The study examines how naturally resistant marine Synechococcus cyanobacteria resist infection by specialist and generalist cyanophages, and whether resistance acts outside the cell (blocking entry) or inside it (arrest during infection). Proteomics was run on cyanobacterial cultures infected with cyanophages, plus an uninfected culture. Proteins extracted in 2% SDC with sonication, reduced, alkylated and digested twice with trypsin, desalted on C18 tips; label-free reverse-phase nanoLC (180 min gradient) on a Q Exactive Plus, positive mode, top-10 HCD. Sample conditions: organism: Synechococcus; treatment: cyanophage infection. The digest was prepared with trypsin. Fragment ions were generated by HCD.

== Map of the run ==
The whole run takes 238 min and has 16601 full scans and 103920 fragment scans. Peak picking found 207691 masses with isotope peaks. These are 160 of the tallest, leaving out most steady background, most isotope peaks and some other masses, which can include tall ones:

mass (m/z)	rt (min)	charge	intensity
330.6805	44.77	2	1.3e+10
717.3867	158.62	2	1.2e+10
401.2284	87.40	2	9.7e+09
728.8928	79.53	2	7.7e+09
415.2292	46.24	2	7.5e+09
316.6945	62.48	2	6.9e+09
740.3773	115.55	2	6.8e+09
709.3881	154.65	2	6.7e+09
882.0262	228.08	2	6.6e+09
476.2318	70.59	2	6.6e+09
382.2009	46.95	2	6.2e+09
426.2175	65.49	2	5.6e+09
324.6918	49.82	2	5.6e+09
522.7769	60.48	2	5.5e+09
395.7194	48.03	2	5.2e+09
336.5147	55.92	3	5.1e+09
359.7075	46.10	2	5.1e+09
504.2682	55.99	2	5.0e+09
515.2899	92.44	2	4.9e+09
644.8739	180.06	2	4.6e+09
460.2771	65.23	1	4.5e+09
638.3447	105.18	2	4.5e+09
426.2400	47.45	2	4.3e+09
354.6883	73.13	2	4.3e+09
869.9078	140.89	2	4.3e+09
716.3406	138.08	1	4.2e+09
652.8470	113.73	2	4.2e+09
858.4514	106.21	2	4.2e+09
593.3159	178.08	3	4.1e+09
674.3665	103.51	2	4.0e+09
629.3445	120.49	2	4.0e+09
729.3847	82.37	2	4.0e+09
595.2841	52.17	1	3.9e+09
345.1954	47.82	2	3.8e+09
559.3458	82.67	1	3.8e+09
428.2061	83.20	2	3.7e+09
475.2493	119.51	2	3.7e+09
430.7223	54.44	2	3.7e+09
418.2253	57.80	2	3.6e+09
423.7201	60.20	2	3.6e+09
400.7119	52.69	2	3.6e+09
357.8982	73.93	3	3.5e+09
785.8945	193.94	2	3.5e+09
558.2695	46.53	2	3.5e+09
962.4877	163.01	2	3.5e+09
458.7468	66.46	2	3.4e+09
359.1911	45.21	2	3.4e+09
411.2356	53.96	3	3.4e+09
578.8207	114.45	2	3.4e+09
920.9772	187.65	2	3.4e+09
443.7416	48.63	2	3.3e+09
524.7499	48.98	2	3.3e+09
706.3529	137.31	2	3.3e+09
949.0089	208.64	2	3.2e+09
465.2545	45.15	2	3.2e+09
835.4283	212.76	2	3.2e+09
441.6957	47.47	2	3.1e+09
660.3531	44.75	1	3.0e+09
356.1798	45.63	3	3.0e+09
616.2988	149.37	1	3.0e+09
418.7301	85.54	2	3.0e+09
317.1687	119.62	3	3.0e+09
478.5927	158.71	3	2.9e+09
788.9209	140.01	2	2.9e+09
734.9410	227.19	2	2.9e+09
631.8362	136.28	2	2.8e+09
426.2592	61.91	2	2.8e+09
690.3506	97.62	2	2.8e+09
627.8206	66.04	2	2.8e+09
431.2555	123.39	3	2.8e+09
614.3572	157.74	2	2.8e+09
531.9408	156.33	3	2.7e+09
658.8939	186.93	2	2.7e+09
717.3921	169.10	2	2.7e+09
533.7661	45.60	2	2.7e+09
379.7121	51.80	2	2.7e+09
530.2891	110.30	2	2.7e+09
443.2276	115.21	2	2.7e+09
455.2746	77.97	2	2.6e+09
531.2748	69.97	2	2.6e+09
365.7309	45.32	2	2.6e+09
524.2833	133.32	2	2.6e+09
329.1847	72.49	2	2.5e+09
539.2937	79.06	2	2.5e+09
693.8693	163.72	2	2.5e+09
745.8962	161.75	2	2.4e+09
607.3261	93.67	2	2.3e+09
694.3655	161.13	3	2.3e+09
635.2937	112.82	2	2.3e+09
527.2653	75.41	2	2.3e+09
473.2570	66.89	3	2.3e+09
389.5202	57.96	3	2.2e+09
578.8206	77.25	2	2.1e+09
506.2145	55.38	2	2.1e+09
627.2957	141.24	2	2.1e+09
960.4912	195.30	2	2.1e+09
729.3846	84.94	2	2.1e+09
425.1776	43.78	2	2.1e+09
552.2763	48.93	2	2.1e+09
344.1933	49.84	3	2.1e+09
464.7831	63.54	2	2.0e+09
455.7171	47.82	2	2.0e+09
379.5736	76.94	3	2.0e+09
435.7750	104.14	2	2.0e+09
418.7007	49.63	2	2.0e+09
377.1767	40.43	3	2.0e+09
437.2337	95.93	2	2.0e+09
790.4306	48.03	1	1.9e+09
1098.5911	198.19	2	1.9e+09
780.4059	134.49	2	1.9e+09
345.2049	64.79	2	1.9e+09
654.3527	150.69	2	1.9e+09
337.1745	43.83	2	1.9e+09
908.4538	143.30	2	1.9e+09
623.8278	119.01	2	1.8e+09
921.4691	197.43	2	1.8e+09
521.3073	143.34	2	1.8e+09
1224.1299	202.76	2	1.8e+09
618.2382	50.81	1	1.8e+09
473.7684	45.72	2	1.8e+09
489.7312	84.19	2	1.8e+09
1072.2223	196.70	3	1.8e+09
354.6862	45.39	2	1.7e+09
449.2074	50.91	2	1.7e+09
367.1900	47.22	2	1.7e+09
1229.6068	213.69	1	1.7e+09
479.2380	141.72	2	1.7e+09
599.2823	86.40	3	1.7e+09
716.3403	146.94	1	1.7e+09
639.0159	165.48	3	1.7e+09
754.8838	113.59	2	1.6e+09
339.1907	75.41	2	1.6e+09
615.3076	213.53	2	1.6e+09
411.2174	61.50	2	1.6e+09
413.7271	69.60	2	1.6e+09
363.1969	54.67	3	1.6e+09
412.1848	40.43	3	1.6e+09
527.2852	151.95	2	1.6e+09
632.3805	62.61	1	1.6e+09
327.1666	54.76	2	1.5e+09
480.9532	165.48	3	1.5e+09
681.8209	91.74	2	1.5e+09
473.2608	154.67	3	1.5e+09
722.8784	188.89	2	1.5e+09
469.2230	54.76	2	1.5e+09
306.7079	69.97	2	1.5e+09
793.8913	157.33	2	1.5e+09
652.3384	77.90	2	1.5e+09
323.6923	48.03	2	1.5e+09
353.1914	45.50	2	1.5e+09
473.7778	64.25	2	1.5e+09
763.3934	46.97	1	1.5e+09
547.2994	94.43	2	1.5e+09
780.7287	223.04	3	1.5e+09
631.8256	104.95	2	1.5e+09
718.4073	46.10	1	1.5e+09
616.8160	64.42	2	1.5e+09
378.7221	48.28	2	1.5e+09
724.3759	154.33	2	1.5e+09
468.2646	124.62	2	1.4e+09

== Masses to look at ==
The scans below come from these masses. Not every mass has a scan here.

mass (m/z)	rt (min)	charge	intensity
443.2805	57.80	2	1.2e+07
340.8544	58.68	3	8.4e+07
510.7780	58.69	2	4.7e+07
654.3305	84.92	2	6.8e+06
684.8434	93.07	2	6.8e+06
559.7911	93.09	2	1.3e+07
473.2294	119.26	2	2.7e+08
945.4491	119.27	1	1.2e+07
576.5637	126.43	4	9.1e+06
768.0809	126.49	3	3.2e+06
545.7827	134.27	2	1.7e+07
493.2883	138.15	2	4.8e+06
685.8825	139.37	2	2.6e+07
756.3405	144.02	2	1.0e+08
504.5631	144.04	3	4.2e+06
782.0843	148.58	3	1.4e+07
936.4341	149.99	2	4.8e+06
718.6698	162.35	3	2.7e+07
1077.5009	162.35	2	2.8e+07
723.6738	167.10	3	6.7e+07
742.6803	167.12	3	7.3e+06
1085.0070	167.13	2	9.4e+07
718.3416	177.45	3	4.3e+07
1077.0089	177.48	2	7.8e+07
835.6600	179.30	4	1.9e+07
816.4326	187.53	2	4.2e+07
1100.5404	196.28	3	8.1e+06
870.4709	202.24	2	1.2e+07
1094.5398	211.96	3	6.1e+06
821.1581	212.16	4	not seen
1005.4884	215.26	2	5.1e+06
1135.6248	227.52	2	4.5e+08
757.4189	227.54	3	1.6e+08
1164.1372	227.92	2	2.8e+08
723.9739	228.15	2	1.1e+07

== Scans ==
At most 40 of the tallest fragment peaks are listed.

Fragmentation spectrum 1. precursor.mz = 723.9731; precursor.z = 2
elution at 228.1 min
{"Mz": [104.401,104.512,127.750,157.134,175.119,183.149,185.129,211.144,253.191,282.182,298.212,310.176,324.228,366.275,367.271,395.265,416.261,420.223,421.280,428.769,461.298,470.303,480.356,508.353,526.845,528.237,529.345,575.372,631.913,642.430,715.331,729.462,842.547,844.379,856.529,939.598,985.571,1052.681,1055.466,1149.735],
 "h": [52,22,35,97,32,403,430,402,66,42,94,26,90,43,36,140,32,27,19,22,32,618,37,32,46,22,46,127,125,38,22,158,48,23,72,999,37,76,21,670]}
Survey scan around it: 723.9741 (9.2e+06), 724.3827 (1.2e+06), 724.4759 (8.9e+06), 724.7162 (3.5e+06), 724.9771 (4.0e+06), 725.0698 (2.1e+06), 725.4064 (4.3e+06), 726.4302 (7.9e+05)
Ranked matches: {"LALPLPLSLLQLR": "almost certain, 99%"}
Marked peaks:
175.119  y1
416.261  y3
529.345  y4
642.430  y5
729.462  y6
842.547  y7
939.598  y8
470.303  y8 2+
1052.681  y9
526.845  y9 2+
1149.735  y10
575.372  y10 2+
631.913  y11 2+
185.129  b2
298.212  b3
395.265  b4
508.353  b5
461.298  y8-H2O 2+
157.134  a2
367.271  a4
480.356  a5
183.149  internal LP-CO
211.144  internal LP
282.182  internal ALP
324.228  internal LPL
421.280  internal LPLP

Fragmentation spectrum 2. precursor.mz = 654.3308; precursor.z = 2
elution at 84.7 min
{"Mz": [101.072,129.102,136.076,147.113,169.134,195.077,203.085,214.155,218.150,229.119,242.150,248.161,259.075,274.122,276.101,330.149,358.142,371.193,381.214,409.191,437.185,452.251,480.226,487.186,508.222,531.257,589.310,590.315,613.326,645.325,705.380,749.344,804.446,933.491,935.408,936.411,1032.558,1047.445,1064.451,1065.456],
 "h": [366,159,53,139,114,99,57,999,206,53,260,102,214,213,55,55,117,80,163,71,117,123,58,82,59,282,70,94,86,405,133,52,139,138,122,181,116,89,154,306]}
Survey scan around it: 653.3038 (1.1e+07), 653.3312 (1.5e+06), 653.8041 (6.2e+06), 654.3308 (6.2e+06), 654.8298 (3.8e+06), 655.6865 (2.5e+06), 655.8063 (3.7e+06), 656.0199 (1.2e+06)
Ranked matches: {"QM(+15.99)VEVQDTITK": "almost certain, 99%"}
Marked peaks:
147.113  y1
248.161  y2
705.380  y6
804.446  y7
933.491  y8
1032.558  y9
276.101  b2
129.102  y1-H2O
259.075  b2-NH3
358.142  b3-NH3
487.186  b4-NH3
101.072  a1
645.325  parent-H2O 2+

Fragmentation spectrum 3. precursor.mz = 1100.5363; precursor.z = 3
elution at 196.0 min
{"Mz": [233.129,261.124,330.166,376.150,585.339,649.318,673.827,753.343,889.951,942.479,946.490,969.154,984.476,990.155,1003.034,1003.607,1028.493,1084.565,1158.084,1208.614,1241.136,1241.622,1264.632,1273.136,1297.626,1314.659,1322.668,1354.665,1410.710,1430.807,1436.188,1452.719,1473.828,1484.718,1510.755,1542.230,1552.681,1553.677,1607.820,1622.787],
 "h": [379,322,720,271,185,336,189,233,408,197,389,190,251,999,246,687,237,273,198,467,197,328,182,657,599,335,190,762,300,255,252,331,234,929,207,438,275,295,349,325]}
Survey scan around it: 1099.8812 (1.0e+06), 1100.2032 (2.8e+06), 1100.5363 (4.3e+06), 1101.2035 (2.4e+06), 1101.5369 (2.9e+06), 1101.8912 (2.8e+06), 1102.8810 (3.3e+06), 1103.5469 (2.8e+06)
Ranked matches: {"TLDPYYETM(+15.99)YILRPDIPEEEVESHLTK picked at isotope +2": "almost certain, 99%"}
Marked peaks:
585.339  y5
942.479  y8
1297.626  y11
649.318  y11 2+
1410.710  y12
1622.787  y14
889.951  y15 2+
946.490  y16 2+
1003.034  y17 2+
1084.565  y18 2+
1158.084  y19 2+
1208.614  y20 2+
1273.136  y21 2+
1354.665  y22 2+
1436.188  y23 2+
1484.718  y24 2+
1542.230  y25 2+
1028.493  y25 3+
330.166  b3
753.343  b6
1241.136  y21-CH4SO 2+
1322.668  y22-CH4SO 2+
1452.719  y24-CH4SO 2+
233.129  internal PY-CO
261.124  internal PY
376.150  internal DPY

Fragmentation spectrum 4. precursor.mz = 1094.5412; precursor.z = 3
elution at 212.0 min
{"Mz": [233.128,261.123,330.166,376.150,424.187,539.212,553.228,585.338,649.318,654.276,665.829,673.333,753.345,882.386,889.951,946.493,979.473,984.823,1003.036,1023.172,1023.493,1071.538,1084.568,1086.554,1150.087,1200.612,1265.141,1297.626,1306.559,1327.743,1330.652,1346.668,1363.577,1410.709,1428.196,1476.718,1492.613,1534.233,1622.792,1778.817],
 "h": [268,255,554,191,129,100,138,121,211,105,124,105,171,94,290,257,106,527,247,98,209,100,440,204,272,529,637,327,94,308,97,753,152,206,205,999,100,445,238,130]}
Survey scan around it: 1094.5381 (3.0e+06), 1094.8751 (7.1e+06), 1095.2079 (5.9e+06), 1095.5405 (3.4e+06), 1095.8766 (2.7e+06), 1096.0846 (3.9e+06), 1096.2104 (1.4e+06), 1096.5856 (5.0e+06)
Ranked matches: {"TLDPYYETMYILRPDIPEEEVESHLTK": "almost certain, 99%"}
Marked peaks:
585.338  y5
1071.538  y9
1297.626  y11
649.318  y11 2+
1410.709  y12
1622.792  y14
889.951  y15 2+
946.493  y16 2+
1003.036  y17 2+
1084.568  y18 2+
1150.087  y19 2+
1200.612  y20 2+
1265.141  y21 2+
1346.668  y22 2+
1428.196  y23 2+
1476.718  y24 2+
984.823  y24 3+
1534.233  y25 2+
330.166  b3
753.345  b6
882.386  b7
233.128  internal PY-CO
261.123  internal PY
376.150  internal DPY
424.187  internal PYY
539.212  internal DPYY
553.228  internal PYYE
654.276  internal PYYET

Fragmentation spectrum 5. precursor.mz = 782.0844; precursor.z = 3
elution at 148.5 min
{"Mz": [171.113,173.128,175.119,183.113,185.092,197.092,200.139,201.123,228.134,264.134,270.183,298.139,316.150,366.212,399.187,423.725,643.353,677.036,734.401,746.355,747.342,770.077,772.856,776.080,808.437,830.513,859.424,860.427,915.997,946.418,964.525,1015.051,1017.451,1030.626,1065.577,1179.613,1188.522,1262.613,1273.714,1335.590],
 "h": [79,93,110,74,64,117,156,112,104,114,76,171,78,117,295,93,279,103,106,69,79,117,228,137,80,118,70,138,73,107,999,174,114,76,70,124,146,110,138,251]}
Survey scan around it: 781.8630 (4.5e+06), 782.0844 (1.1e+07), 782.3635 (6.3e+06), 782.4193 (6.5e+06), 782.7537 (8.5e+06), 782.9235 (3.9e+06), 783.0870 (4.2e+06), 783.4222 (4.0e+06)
Ranked matches: {"(+42.01)-TATTPSKETILVVDDEASIRR": "highly likely, 90%"}
Marked peaks:
175.119  y1
366.212  y6 2+
423.725  y7 2+
808.437  y14 2+
915.997  y16 2+
964.525  y17 2+
1015.051  y18 2+
677.036  y18 3+
1065.577  y19 2+
734.401  y20 3+
316.150  b3
197.092  b2-H2O
298.139  b3-H2O
399.187  b4-H2O
776.080  parent-H2O 3+
173.128  internal SI-CO
183.113  internal SI-H2O
185.092  internal PS
201.123  internal SI

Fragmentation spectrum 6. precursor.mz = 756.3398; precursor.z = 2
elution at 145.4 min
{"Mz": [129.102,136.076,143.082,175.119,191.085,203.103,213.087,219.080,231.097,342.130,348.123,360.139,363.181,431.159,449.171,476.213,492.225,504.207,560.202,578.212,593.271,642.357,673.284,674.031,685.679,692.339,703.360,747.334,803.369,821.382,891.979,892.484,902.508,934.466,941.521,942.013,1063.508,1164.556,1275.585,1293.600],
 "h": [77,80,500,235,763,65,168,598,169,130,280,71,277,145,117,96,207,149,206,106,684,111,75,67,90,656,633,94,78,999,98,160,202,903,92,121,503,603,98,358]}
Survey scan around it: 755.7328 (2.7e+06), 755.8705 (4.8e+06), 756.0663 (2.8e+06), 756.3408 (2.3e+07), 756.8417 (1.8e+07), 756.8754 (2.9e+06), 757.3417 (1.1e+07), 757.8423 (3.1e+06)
Ranked matches: {"SMETELEVTEGMR": "almost certain, 99%"}
Marked peaks:
175.119  y1
363.181  y3
492.225  y4
593.271  y5
692.339  y6
821.382  y7
934.466  y8
1063.508  y9
1164.556  y10
1293.600  y11
219.080  b2
348.123  b3
449.171  b4
578.212  b5
803.369  y7-H2O
1275.585  y11-H2O
431.159  b4-H2O
560.202  b5-H2O
673.284  b6-H2O
191.085  a2
747.334  parent-H2O 2+
203.103  internal ET-CO
213.087  internal ET-H2O
231.097  internal ET
342.130  internal ETE-H2O
360.139  internal ETE

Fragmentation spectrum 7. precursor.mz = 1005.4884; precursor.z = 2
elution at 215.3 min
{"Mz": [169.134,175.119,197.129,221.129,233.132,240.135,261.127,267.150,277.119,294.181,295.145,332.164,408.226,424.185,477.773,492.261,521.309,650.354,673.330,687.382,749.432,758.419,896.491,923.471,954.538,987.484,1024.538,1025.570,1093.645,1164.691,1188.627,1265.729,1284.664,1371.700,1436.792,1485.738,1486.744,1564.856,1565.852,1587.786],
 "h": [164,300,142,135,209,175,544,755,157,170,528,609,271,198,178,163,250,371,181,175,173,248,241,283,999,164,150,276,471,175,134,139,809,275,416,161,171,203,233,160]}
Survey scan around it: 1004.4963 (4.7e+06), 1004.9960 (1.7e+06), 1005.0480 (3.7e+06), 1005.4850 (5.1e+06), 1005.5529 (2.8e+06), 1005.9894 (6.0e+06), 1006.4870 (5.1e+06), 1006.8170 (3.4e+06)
Ranked matches: {"FFETNSPYQFVELNFK": "almost certain, 99%"}
Marked peaks:
294.181  y2
408.226  y3
521.309  y4
650.354  y5
896.491  y7
1024.538  y8
1284.664  y10
1371.700  y11
1485.738  y12
295.145  b2
424.185  b3
267.150  a2
1486.744  y12 iso1

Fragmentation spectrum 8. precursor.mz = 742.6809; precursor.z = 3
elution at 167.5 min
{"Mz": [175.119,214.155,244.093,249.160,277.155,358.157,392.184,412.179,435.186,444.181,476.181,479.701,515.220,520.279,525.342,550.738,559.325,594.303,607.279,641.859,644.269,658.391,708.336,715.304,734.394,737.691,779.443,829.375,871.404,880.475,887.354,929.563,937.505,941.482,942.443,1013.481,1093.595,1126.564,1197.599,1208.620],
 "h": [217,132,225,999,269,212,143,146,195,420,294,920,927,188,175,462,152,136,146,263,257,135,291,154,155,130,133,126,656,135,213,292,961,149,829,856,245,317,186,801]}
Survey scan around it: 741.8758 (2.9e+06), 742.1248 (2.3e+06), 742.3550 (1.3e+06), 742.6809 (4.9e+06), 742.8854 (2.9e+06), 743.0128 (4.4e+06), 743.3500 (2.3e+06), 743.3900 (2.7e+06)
Ranked matches: {"AM(+15.99)E(+57.02)APAAGDAAALAAYNNTFGR": "about even, 40%", "(+57.02)-AM(+15.99)EAPAAGDAAALAAYNNTFGR": "less likely, 15%"}
Localization is not certain.
Marked peaks (top candidate):
175.119  y1
594.303  y5
708.336  y6
871.404  y7
942.443  y8
1013.481  y9
1126.564  y10
1197.599  y11
476.181  b4
644.269  b6
715.304  b7
887.354  b9
412.179  b4-CH4SO
244.093  internal AGD

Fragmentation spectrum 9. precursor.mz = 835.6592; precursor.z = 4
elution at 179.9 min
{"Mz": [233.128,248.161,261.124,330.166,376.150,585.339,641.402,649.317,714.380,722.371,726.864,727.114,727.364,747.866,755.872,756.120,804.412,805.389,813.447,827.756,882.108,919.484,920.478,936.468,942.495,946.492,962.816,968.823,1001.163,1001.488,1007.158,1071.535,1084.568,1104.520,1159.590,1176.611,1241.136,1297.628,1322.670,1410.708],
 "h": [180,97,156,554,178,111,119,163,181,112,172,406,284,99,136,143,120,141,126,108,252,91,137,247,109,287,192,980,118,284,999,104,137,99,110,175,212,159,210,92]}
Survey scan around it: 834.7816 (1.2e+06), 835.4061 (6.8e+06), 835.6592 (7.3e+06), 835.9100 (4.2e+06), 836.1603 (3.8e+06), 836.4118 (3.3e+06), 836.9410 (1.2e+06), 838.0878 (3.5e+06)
Compared with scan 4, this peptide measures about 58.01 Da heavier. Recurring here: that scan's y5, y9, y11, y11 2+, y12, y16 2+ and y18 2+.
Ranked matches: {"(+42.01)-TLDPYYETM(+15.99)YILRPDIPEEEVESHLTK": "highly likely, 90%"}
Marked peaks:
248.161  y2
585.339  y5
714.380  y6
813.447  y7
942.495  y8
1071.535  y9
1297.628  y11
649.317  y11 2+
1410.708  y12
946.492  y16 2+
1084.568  y18 2+

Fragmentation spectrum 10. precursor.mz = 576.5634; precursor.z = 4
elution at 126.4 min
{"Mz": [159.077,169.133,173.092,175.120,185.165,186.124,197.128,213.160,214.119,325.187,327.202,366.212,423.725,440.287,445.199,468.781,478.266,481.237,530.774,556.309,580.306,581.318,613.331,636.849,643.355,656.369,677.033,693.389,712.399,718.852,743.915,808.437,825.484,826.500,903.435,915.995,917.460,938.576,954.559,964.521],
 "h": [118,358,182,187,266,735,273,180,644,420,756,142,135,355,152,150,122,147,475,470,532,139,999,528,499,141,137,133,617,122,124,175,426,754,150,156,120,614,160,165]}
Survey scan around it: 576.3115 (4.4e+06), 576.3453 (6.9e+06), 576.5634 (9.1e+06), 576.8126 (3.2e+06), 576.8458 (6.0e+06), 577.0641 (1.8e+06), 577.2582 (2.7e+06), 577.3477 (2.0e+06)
Ranked matches: {"TATTPSKETILVVDDEASIRR picked at isotope +1": "almost certain, 99%"}
Marked peaks:
175.120  y1
366.212  y6 2+
423.725  y7 2+
481.237  y8 2+
530.774  y9 2+
580.306  y10 2+
636.849  y11 2+
693.389  y12 2+
743.915  y13 2+
808.437  y14 2+
915.995  y16 2+
964.521  y17 2+
643.355  y17 3+
677.033  y18 3+
173.092  b2
917.460  b9
613.331  b12-NH3 2+

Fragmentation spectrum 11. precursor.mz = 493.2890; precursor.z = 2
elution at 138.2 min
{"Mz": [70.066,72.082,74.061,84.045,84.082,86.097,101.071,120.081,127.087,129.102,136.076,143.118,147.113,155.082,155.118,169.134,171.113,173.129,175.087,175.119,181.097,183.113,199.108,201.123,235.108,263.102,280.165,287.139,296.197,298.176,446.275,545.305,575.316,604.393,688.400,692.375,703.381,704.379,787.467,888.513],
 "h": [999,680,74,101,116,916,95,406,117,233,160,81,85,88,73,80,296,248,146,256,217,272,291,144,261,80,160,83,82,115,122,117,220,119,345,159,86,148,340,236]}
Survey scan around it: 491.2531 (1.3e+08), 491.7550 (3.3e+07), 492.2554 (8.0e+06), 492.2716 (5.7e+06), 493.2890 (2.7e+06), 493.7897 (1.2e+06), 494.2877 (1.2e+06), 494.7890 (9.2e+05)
Ranked matches: {"PTVLEALSR": "almost certain, 99%"}
Marked peaks:
175.119  y1
446.275  y4
575.316  y5
688.400  y6
787.467  y7
888.513  y8
199.108  b2
298.176  b3
181.097  b2-H2O
280.165  b3-H2O
171.113  a2
173.129  internal TV-CO
183.113  internal TV-H2O
201.123  internal TV
70.066  P immonium
72.082  V immonium
74.061  T immonium
84.045  E-H2O immonium
86.097  L/I immonium

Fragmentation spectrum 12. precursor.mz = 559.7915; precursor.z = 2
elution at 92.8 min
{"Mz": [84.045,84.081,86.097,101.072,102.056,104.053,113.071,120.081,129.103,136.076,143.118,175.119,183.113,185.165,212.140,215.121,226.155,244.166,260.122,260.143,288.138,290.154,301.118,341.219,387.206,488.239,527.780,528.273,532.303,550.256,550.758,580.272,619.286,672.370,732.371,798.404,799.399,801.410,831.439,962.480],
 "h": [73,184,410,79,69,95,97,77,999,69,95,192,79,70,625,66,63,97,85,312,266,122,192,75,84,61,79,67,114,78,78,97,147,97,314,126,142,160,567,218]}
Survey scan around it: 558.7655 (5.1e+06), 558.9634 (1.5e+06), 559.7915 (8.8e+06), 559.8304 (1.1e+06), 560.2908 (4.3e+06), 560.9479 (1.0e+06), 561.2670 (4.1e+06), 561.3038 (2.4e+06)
Ranked matches: {"(+57.02)-VMVIC(+57.02)TNPK": "more likely than not, 80%"}
Marked peaks:
244.166  y2
619.286  y5
732.371  y6
831.439  y7
962.480  y8
288.138  b2
387.206  b3
226.155  y2-H2O
129.103  a1
260.143  a2
84.081  K-NH3 immonium
86.097  L/I immonium
104.053  M immonium

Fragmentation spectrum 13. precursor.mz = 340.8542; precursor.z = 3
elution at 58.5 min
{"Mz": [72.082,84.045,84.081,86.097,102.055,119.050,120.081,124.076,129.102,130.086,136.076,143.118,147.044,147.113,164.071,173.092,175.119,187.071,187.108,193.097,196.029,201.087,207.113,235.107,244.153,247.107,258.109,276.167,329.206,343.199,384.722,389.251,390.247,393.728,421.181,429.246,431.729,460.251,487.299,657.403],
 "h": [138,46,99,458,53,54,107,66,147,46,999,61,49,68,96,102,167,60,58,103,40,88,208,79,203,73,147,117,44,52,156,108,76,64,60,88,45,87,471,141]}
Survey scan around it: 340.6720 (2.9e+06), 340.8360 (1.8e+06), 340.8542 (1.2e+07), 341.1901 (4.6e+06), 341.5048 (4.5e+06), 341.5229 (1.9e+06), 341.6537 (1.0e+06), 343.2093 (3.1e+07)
Ranked matches: {"YAEGLPSKR": "almost certain, 99%"}
Marked peaks:
175.119  y1
390.247  y3
487.299  y4
244.153  y4 2+
657.403  y6
329.206  y6 2+
393.728  y7 2+
429.246  y8 2+
235.107  b2
384.722  y7-H2O 2+
207.113  a2
173.092  internal AE-CO
187.071  internal EG
201.087  internal AE
258.109  internal AEG
84.045  E-H2O immonium
84.081  K-NH3 immonium
86.097  L/I immonium
102.055  E immonium
136.076  Y immonium

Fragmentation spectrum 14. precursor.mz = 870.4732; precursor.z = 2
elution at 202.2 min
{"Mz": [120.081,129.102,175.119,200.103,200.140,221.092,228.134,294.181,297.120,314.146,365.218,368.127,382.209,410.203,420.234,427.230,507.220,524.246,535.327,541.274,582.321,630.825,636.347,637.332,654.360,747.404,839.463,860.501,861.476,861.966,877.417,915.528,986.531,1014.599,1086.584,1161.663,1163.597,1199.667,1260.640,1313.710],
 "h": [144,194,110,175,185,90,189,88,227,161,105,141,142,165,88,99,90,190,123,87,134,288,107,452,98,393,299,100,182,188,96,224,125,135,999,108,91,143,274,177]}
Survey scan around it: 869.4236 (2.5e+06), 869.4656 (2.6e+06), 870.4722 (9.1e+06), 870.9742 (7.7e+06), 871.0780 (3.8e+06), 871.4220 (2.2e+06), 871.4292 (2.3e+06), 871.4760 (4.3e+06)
Ranked matches: {"QANLNLPELPDGIAKF": "almost certain, 99%"}
Marked peaks:
294.181  y2
365.218  y3
535.327  y5
747.404  y7
1086.584  y10
1199.667  y11
1313.710  y12
200.103  b2
314.146  b3
427.230  b4
541.274  b5
654.360  b6
297.120  b3-NH3
410.203  b4-NH3
524.246  b5-NH3
636.347  b6-H2O
637.332  b6-NH3
200.140  internal AK
228.134  internal NL
582.321  internal PDGIAK
120.081  F immonium

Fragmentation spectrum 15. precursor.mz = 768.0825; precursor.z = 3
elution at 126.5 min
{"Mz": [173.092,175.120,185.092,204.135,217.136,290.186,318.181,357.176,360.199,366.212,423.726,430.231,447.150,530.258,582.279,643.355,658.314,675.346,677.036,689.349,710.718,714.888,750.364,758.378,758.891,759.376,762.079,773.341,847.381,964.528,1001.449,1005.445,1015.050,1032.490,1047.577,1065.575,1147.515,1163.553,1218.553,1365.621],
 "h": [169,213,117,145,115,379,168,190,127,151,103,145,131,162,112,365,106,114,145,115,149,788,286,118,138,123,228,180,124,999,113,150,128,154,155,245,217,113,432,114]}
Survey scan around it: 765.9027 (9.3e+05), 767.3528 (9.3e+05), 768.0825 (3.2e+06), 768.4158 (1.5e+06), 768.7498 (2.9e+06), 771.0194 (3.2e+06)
Compared with scan 5, this peptide measures about 42.01 Da lighter. Recurring here: scan 5's y1, y6 2+, y7 2+, y17 2+, y18 2+, y18 3+ and y19 2+.
Ranked matches: {"TATTPSKETILVVDDEASIRR": "highly likely, 90%"}
Marked peaks:
175.120  y1
366.212  y6 2+
423.726  y7 2+
964.528  y17 2+
1015.050  y18 2+
677.036  y18 3+
1065.575  y19 2+
710.718  y19 3+
173.092  b2
357.176  b4-H2O
762.079  parent-H2O 3+

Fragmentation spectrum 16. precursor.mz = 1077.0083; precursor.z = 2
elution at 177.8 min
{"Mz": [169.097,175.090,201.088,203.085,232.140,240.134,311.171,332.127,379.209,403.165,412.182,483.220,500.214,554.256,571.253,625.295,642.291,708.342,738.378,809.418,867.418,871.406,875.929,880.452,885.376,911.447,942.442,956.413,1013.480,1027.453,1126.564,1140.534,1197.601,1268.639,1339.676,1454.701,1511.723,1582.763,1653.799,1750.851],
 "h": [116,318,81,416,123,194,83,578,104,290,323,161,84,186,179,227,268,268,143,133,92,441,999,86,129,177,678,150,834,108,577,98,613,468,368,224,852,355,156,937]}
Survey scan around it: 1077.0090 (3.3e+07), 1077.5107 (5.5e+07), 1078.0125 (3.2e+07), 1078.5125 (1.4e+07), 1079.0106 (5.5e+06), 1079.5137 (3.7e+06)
Ranked matches: {"AMEAPAAGDAAALAAYNNTFGR": "almost certain, 99%"}
Marked peaks:
232.140  y2
379.209  y3
708.342  y6
871.406  y7
942.442  y8
1013.480  y9
1126.564  y10
1197.601  y11
1268.639  y12
1339.676  y13
1454.701  y14
1511.723  y15
1582.763  y16
1653.799  y17
1750.851  y18
875.929  y18 2+
911.447  y19 2+
203.085  b2
332.127  b3
403.165  b4
500.214  b5
571.253  b6
642.291  b7
885.376  b10
956.413  b11
1027.453  b12
1140.534  b13
867.418  y18-NH3 2+
175.090  a2
169.097  internal AP
201.088  internal EA
240.134  internal APA
311.171  internal APAA
412.182  internal PAAGD
483.220  internal PAAGDA

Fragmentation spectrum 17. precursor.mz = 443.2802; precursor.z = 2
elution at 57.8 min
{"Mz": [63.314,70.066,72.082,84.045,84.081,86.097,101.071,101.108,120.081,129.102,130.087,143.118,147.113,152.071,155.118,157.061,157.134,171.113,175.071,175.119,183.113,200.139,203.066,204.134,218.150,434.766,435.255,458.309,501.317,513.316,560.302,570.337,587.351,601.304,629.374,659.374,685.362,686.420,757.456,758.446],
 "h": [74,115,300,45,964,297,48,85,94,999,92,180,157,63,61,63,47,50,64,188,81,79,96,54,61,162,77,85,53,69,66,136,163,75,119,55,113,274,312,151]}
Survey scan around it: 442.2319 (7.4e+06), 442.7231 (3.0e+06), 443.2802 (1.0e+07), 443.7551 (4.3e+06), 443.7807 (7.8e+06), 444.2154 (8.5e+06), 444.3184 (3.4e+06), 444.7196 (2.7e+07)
Ranked matches: {"KAVEVLAR": "almost certain, 99%"}
Marked peaks:
175.119  y1
458.309  y4
587.351  y5
686.420  y6
757.456  y7
200.139  b2
183.113  b2-NH3
101.108  a1
434.766  parent-NH3 2+
72.082  V immonium
84.045  E-H2O immonium
84.081  K-NH3 immonium
86.097  L/I immonium

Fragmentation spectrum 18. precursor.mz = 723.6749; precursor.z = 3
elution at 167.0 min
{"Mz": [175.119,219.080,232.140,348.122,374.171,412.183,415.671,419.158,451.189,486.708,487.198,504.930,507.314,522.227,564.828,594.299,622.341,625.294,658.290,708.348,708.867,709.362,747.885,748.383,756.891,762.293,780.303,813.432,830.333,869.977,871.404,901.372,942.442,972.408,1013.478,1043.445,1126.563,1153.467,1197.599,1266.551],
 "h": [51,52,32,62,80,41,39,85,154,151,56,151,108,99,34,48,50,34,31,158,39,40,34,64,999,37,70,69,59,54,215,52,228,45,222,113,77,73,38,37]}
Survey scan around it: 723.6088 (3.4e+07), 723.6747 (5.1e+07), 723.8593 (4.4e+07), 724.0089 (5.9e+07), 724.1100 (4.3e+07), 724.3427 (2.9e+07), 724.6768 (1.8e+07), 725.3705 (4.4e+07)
Against scan 16, the neutral mass is about 16.00 Da heavier. Shared peaks include that scan's y2, y6, y7, y8, y9, y10 and y11. Moved by the same mass: scan 16's b2 to 219.080, b3 to 348.122, b4 to 419.158, b7 to 658.290, b10 to 901.372.
Ranked matches: {"AM(+15.99)EAPAAGDAAALAAYNNTFGR": "almost certain, 99%"}
Marked peaks:
175.119  y1
232.140  y2
594.299  y5
708.348  y6
871.404  y7
942.442  y8
1013.478  y9
1126.563  y10
1197.599  y11
219.080  b2
348.122  b3
419.158  b4
658.290  b7
830.333  b9
901.372  b10
972.408  b11
1043.445  b12
412.183  internal PAAGD

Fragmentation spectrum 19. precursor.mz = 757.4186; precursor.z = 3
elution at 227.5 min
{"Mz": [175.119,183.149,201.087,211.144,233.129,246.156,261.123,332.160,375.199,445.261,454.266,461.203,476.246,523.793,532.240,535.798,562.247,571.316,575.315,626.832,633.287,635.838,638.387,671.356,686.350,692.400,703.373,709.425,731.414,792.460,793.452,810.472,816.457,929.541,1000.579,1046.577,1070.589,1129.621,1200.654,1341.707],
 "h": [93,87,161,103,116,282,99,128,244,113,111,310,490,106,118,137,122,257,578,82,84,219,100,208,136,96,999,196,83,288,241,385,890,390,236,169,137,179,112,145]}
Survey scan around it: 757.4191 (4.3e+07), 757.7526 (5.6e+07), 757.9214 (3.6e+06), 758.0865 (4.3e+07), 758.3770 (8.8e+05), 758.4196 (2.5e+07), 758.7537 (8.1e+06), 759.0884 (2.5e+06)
Ranked matches: {"PLLNSLATPYAEALLQVTEAR": "almost certain, 99%"}
Marked peaks:
175.119  y1
246.156  y2
375.199  y3
476.246  y4
575.315  y5
703.373  y6
816.457  y7
929.541  y8
1000.579  y9
1129.621  y10
1200.654  y11
211.144  b2
638.387  b6
709.425  b7
810.472  b8
1070.589  b10
1341.707  b13
686.350  y6-NH3
692.400  b7-NH3
792.460  b8-H2O
793.452  b8-NH3
183.149  a2
201.087  internal AE
233.129  internal PY-CO
261.123  internal PY
332.160  internal PYA
461.203  internal PYAE
532.240  internal PYAEA

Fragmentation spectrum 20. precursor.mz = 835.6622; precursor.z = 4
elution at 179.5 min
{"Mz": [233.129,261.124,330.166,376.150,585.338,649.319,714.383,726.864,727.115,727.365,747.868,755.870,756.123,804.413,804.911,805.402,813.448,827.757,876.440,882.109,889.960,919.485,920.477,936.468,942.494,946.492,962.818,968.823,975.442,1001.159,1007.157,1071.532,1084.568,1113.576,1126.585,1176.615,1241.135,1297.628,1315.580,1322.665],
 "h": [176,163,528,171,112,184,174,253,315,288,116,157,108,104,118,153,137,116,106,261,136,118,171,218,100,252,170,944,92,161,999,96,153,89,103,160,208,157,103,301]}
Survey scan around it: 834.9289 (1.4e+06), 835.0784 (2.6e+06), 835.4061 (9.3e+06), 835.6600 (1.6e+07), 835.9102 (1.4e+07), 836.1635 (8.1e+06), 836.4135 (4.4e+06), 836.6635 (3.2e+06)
Same precursor as scan 9 and at about the same time. Shared peaks include that scan's y6, y7, y8, y9, y11, y11 2+, y16 2+ and y18 2+.
Ranked matches: {"(+42.01)-TLDPYYETM(+15.99)YILRPDIPEEEVESHLTK": "highly likely, 90%"}
Marked peaks:
585.338  y5
714.383  y6
813.448  y7
942.494  y8
1071.532  y9
1297.628  y11
649.319  y11 2+
889.960  y15 2+
946.492  y16 2+
1084.568  y18 2+

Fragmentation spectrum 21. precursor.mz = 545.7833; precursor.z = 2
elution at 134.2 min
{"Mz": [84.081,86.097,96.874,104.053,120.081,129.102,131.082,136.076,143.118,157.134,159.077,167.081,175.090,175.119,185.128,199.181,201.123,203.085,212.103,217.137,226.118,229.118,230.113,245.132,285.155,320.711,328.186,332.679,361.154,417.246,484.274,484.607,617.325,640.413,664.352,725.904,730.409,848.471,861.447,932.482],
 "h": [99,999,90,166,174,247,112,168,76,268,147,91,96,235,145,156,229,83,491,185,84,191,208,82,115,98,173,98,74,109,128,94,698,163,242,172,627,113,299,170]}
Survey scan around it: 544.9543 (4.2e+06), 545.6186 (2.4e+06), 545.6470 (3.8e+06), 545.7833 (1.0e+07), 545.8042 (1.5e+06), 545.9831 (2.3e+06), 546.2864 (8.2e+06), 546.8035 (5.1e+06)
Ranked matches: {"ASAMLAELER": "almost certain, 99%"}
Marked peaks:
175.119  y1
417.246  y3
617.325  y5
730.409  y6
861.447  y7
932.482  y8
159.077  b2
230.113  b3
361.154  b4
212.103  b3-H2O
131.082  a2
157.134  internal LA-CO
175.090  internal AM-CO
185.128  internal LA
203.085  internal AM
217.137  internal ML-CO
245.132  internal ML
86.097  L/I immonium
104.053  M immonium

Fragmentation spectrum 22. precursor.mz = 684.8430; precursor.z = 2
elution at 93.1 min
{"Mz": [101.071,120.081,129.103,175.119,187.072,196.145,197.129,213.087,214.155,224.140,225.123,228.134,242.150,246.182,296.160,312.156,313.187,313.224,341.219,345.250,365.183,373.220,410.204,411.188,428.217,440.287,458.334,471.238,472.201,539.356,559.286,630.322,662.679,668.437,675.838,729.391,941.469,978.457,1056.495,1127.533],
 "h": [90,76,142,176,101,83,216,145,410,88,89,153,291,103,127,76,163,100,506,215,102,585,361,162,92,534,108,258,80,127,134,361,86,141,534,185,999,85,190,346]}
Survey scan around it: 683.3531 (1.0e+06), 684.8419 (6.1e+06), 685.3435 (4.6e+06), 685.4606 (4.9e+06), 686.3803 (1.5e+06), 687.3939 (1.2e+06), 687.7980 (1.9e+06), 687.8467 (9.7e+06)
Ranked matches: {"QLADPDVAADPTR": "almost certain, 99%"}
Marked peaks:
175.119  y1
373.220  y3
559.286  y5
630.322  y6
729.391  y7
941.469  y9
471.238  y9 2+
1056.495  y10
1127.533  y11
242.150  b2
313.187  b3
428.217  b4
224.140  b2-H2O
225.123  b2-NH3
296.160  b3-NH3
410.204  b4-H2O
411.188  b4-NH3
978.457  b10-H2O
101.071  a1
214.155  a2
675.838  parent-H2O 2+
187.072  internal AD
213.087  internal DP
312.156  internal PDV

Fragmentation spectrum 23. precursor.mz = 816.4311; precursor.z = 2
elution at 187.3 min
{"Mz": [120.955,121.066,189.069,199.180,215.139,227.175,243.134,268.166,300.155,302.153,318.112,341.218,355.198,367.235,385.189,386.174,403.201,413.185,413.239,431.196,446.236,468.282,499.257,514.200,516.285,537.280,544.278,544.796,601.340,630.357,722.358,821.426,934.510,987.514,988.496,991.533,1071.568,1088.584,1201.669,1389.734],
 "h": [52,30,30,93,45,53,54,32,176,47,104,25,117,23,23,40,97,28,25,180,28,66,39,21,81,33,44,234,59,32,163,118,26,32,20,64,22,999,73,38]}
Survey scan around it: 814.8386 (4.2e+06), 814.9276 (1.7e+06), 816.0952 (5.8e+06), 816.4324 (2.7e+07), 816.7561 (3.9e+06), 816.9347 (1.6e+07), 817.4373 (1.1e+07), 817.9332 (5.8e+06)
Ranked matches: {"LEGMLPGLVGQSFAGR": "almost certain, 99%"}
Marked peaks:
537.280  y5
722.358  y7
821.426  y8
934.510  y9
991.533  y10
1088.584  y11
544.796  y11 2+
1201.669  y12
601.340  y12 2+
1389.734  y14
243.134  b2
300.155  b3
431.196  b4
544.278  b5
1071.568  y11-NH3
413.185  b4-H2O
215.139  a2
403.201  a4
516.285  a5
189.069  internal GM
268.166  internal LPG
302.153  internal GML
318.112  internal EGM
367.235  internal PGLV

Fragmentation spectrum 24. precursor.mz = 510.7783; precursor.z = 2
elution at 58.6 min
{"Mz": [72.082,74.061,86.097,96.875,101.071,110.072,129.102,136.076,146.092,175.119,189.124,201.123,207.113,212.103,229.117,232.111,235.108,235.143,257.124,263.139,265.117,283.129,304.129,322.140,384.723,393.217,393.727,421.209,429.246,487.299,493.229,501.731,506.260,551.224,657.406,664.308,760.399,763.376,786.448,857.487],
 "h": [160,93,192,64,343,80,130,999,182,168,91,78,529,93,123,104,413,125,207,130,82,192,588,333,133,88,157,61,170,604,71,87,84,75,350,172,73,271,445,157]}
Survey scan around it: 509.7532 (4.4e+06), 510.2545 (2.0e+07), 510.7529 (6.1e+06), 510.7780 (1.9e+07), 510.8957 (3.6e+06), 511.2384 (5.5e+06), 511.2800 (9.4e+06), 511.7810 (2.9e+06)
Same neutral mass as scan 13, at another charge and at about the same time. The peaks in common include scan 13's b2, y1, y4, y6, y7 2+ and y8 2+.
Ranked matches: {"YAEGLPSKR": "almost certain, 99%"}
Marked peaks:
175.119  y1
487.299  y4
657.406  y6
786.448  y7
393.727  y7 2+
857.487  y8
429.246  y8 2+
235.108  b2
384.723  y7-H2O 2+
207.113  a2
86.097  L/I immonium
136.076  Y immonium

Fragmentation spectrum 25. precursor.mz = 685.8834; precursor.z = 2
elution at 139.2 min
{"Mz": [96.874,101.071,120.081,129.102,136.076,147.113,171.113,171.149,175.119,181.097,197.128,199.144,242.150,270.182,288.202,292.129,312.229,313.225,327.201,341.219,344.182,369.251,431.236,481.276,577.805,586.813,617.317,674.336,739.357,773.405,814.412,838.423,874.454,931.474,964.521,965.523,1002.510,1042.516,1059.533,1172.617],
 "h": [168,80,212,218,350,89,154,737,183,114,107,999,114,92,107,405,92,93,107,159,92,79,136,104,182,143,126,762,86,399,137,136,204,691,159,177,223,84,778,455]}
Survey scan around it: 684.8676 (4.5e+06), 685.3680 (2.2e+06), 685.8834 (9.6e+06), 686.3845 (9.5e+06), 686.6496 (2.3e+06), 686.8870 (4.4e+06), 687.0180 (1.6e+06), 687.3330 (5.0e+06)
Ranked matches: {"VVLGAGTVGWNAAR": "almost certain, 99%"}
Marked peaks:
175.119  y1
431.236  y4
617.317  y5
674.336  y6
773.405  y7
874.454  y8
931.474  y9
1002.510  y10
1059.533  y11
1172.617  y12
586.813  y12 2+
199.144  b2
312.229  b3
369.251  b4
1042.516  y11-NH3
577.805  y12-H2O 2+
171.149  a2
171.113  internal LG
242.150  internal LGA
270.182  internal VLG
341.219  internal VLGA

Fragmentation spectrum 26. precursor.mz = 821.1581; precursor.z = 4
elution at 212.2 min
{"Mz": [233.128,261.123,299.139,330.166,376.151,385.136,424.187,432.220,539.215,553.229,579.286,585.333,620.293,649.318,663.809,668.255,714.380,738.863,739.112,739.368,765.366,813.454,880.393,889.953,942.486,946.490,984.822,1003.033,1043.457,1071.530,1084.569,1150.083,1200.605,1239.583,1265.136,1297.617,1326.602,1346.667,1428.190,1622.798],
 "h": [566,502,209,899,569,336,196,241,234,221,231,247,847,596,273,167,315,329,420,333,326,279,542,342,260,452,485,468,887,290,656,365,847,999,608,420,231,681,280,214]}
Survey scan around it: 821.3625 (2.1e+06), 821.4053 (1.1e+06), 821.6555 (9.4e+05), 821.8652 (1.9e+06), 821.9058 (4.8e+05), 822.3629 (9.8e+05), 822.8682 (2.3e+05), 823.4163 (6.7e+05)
The same neutral mass as scan 4, at another charge and at about the same time. Recurring here: scan 4's y17 2+, y18 2+, y19 2+, y20 2+, y21 2+, y22 2+, y23 2+ and y24 3+.
Ranked matches: {"TLDPYYETMYILRPDIPEEEVESHLTK": "almost certain, 99%"}
Marked peaks:
585.333  y5
714.380  y6
813.454  y7
942.486  y8
1071.530  y9
1297.617  y11
649.318  y11 2+
1622.798  y14
889.953  y15 2+
946.490  y16 2+
1003.033  y17 2+
1084.569  y18 2+
1150.083  y19 2+
1200.605  y20 2+
1265.136  y21 2+
1346.667  y22 2+
1428.190  y23 2+
984.822  y24 3+
738.863  y24 4+
330.166  b3
233.128  internal PY-CO
261.123  internal PY
376.151  internal DPY
424.187  internal PYY
539.215  internal DPYY
553.229  internal PYYE
739.112  y24 4+ iso1
739.368  y24 4+ iso2

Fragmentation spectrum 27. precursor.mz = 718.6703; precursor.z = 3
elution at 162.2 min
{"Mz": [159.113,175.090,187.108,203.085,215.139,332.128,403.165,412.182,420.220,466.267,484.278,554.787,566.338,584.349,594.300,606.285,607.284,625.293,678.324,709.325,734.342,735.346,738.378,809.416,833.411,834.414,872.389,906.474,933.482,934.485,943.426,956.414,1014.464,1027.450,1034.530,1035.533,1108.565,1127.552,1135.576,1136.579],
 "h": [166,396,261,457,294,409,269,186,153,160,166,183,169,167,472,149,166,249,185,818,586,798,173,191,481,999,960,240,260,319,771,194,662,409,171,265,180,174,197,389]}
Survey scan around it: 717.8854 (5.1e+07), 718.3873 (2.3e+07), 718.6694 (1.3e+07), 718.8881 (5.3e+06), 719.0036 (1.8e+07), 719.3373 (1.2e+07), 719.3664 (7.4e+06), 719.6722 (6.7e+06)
Relative to scan 16, this peptide measures about 0.99 Da heavier. Recurring here: scan 16's b2, b3, b4, b11 and b12. Shifted by that mass: scan 16's y6 to 709.325, y7 to 872.389, y8 to 943.426, y9 to 1014.464, y10 to 1127.552.
Ranked matches: {"AMEAPAAGDAAALAAYN(+0.98)NTFGR": "highly likely, 90%"}
Marked peaks:
594.300  y5
709.325  y6
872.389  y7
943.426  y8
1014.464  y9
1127.552  y10
203.085  b2
332.128  b3
403.165  b4
956.414  b11
1027.450  b12
175.090  a2
412.182  internal PAAGD

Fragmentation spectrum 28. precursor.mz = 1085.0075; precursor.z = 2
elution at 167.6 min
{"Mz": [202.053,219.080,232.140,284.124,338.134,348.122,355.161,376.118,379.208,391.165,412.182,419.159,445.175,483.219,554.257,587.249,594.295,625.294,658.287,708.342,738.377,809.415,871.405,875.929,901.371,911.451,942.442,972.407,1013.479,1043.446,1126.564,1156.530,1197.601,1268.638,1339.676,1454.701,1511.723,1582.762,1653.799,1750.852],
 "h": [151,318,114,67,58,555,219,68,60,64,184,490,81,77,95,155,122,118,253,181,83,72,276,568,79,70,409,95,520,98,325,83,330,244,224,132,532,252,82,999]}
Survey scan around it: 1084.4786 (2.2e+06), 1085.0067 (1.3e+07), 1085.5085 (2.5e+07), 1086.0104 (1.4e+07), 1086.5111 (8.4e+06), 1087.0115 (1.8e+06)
The same neutral mass as scan 18, at another charge. Recurring here: that scan's y2, y5, y6, y7, y8, y9, y10 and y11.
Ranked matches: {"AM(+15.99)EAPAAGDAAALAAYNNTFGR": "almost certain, 99%"}
Marked peaks:
232.140  y2
379.208  y3
594.295  y5
708.342  y6
871.405  y7
942.442  y8
1013.479  y9
1126.564  y10
1197.601  y11
1268.638  y12
1339.676  y13
1454.701  y14
1511.723  y15
1582.762  y16
1653.799  y17
1750.852  y18
875.929  y18 2+
911.451  y19 2+
219.080  b2
348.122  b3
419.159  b4
587.249  b6
658.287  b7
901.371  b10
972.407  b11
1043.446  b12
1156.530  b13
284.124  b3-CH4SO
355.161  b4-CH4SO
391.165  a4
412.182  internal PAAGD
445.175  internal M(+15.99)EAP
483.219  internal PAAGDA

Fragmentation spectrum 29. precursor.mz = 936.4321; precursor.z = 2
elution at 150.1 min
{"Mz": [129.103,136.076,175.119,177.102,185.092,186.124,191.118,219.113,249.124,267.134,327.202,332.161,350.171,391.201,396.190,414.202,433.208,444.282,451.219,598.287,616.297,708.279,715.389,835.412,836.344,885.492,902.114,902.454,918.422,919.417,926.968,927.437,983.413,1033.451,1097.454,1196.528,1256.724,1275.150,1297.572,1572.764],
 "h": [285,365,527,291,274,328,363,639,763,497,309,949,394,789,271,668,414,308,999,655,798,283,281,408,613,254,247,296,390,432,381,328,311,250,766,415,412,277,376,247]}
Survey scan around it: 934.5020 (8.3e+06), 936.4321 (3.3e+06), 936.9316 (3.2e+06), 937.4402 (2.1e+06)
Ranked matches: {"AFIDQTVNFGASDDPM(+15.99)K": "almost certain, 99%"}
Marked peaks:
391.201  y3
708.279  y6
836.344  y8
983.413  y9
1097.454  y10
1196.528  y11
1297.572  y12
219.113  b2
129.103  y1-H2O
327.202  y3-CH4SO
919.417  y9-CH4SO
1033.451  y10-CH4SO
191.118  a2

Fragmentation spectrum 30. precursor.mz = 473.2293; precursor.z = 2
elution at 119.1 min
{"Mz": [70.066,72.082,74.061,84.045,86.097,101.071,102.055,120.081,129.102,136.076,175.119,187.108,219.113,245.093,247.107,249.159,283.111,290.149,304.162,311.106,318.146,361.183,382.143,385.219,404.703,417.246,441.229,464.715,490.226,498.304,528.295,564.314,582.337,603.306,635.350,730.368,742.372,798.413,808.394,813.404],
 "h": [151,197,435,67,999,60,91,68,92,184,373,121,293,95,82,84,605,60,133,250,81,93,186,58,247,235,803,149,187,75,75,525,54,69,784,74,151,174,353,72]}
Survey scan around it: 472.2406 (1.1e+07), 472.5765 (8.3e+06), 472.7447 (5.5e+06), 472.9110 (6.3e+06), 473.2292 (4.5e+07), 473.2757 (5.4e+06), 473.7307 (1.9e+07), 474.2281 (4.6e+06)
Ranked matches: {"M(+15.99)YAFLER": "almost certain, 99%"}
Marked peaks:
175.119  y1
304.162  y2
417.246  y3
564.314  y4
635.350  y5
798.413  y6
311.106  b2
382.143  b3
247.107  b2-CH4SO
318.146  b3-CH4SO
283.111  a2
441.229  parent-CH4SO 2+
464.715  parent-NH3 2+
219.113  internal AF
84.045  E-H2O immonium
86.097  L/I immonium
102.055  E immonium
120.081  F immonium
136.076  Y immonium
Apparently also in the isolation window: RVEIEDALEADR [z=3] - y3 361.183, b3 385.219, y4 490.226, b4 498.304, y5 603.306, b6 742.372

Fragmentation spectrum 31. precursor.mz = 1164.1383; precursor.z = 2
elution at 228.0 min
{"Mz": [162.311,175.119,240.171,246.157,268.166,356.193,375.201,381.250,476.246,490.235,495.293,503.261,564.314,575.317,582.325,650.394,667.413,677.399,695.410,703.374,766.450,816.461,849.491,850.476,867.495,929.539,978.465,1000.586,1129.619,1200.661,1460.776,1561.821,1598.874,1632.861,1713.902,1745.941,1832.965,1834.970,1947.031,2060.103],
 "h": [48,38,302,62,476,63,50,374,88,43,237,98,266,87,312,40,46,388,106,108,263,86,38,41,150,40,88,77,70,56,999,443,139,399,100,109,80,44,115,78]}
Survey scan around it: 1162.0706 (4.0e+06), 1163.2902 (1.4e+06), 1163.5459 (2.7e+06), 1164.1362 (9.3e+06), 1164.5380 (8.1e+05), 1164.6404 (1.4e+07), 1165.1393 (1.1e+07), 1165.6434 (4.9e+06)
Compared with scan 19, this peptide measures about 57.03 Da heavier. The peaks in common include scan 19's y4, y5, y6, y7, y8, y9, y10 and y11. Shifted by that mass: that scan's b2 to 268.166, b6 to 695.410, b7 to 766.450, b8 to 867.495.
Ranked matches: {"(+57.02)-PLLNSLATPYAEALLQVTEAR": "more likely than not, 75%"}
Marked peaks:
175.119  y1
246.157  y2
375.201  y3
476.246  y4
575.317  y5
703.374  y6
816.461  y7
929.539  y8
1000.586  y9
1129.619  y10
1200.661  y11
1460.776  y13
1561.821  y14
1632.861  y15
1745.941  y16
1832.965  y17
1947.031  y18
2060.103  y19
268.166  b2
381.250  b3
495.293  b4
582.325  b5
695.410  b6
766.450  b7
867.495  b8
564.314  b5-H2O
677.399  b6-H2O
849.491  b8-H2O
850.476  b8-NH3
240.171  a2
667.413  a6

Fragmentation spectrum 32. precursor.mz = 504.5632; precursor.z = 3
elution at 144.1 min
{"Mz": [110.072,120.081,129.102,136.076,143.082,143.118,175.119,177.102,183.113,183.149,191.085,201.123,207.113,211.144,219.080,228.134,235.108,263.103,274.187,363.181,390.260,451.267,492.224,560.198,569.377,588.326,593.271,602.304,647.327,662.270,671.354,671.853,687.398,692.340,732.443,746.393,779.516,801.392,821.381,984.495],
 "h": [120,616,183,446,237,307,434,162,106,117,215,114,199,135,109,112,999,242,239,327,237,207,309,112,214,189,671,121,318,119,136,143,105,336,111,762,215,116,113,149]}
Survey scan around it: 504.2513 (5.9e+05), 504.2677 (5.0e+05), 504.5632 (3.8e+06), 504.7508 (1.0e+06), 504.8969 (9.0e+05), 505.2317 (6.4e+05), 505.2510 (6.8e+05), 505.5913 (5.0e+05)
Same neutral mass as scan 6, at another charge. Recurring here: that scan's b2, y1, y3, y4, y5, y6 and y7.
Ranked matches: {"SMETELEVTEGMR": "almost certain, 99%"}
Marked peaks:
175.119  y1
363.181  y3
492.224  y4
593.271  y5
692.340  y6
821.381  y7
219.080  b2
560.198  b5-H2O
191.085  a2

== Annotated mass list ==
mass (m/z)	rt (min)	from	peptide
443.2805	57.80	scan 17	KAVEVLAR
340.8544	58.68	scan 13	YAEGLPSKR
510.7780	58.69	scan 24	YAEGLPSKR
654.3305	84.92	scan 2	QM(+15.99)VEVQDTITK
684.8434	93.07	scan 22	QLADPDVAADPTR
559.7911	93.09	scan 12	(+57.02)-VMVIC(+57.02)TNPK (uncertain)
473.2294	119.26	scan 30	M(+15.99)YAFLER
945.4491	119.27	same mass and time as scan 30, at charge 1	M(+15.99)YAFLER
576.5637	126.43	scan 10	TATTPSKETILVVDDEASIRR picked at isotope +1
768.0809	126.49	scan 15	TATTPSKETILVVDDEASIRR
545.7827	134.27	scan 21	ASAMLAELER
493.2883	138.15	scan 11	PTVLEALSR
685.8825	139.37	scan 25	VVLGAGTVGWNAAR
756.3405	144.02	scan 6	SMETELEVTEGMR
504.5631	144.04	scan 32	SMETELEVTEGMR
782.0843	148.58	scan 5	(+42.01)-TATTPSKETILVVDDEASIRR
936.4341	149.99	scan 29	AFIDQTVNFGASDDPM(+15.99)K
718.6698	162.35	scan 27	AMEAPAAGDAAALAAYN(+0.98)NTFGR
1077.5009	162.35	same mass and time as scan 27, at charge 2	AMEAPAAGDAAALAAYN(+0.98)NTFGR
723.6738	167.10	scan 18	AM(+15.99)EAPAAGDAAALAAYNNTFGR
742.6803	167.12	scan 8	AM(+15.99)E(+57.02)APAAGDAAALAAYNNTFGR (only a guess)
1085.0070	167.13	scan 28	AM(+15.99)EAPAAGDAAALAAYNNTFGR
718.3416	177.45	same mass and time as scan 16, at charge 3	AMEAPAAGDAAALAAYNNTFGR
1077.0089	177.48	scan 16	AMEAPAAGDAAALAAYNNTFGR
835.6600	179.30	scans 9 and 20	(+42.01)-TLDPYYETM(+15.99)YILRPDIPEEEVESHLTK
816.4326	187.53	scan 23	LEGMLPGLVGQSFAGR
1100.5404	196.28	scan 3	TLDPYYETM(+15.99)YILRPDIPEEEVESHLTK picked at isotope +2
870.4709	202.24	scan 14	QANLNLPELPDGIAKF
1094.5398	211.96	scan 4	TLDPYYETMYILRPDIPEEEVESHLTK
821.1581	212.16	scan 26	TLDPYYETMYILRPDIPEEEVESHLTK
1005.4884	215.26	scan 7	FFETNSPYQFVELNFK
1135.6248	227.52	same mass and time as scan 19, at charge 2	PLLNSLATPYAEALLQVTEAR
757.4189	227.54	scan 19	PLLNSLATPYAEALLQVTEAR
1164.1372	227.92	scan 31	(+57.02)-PLLNSLATPYAEALLQVTEAR (uncertain)
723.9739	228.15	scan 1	LALPLPLSLLQLR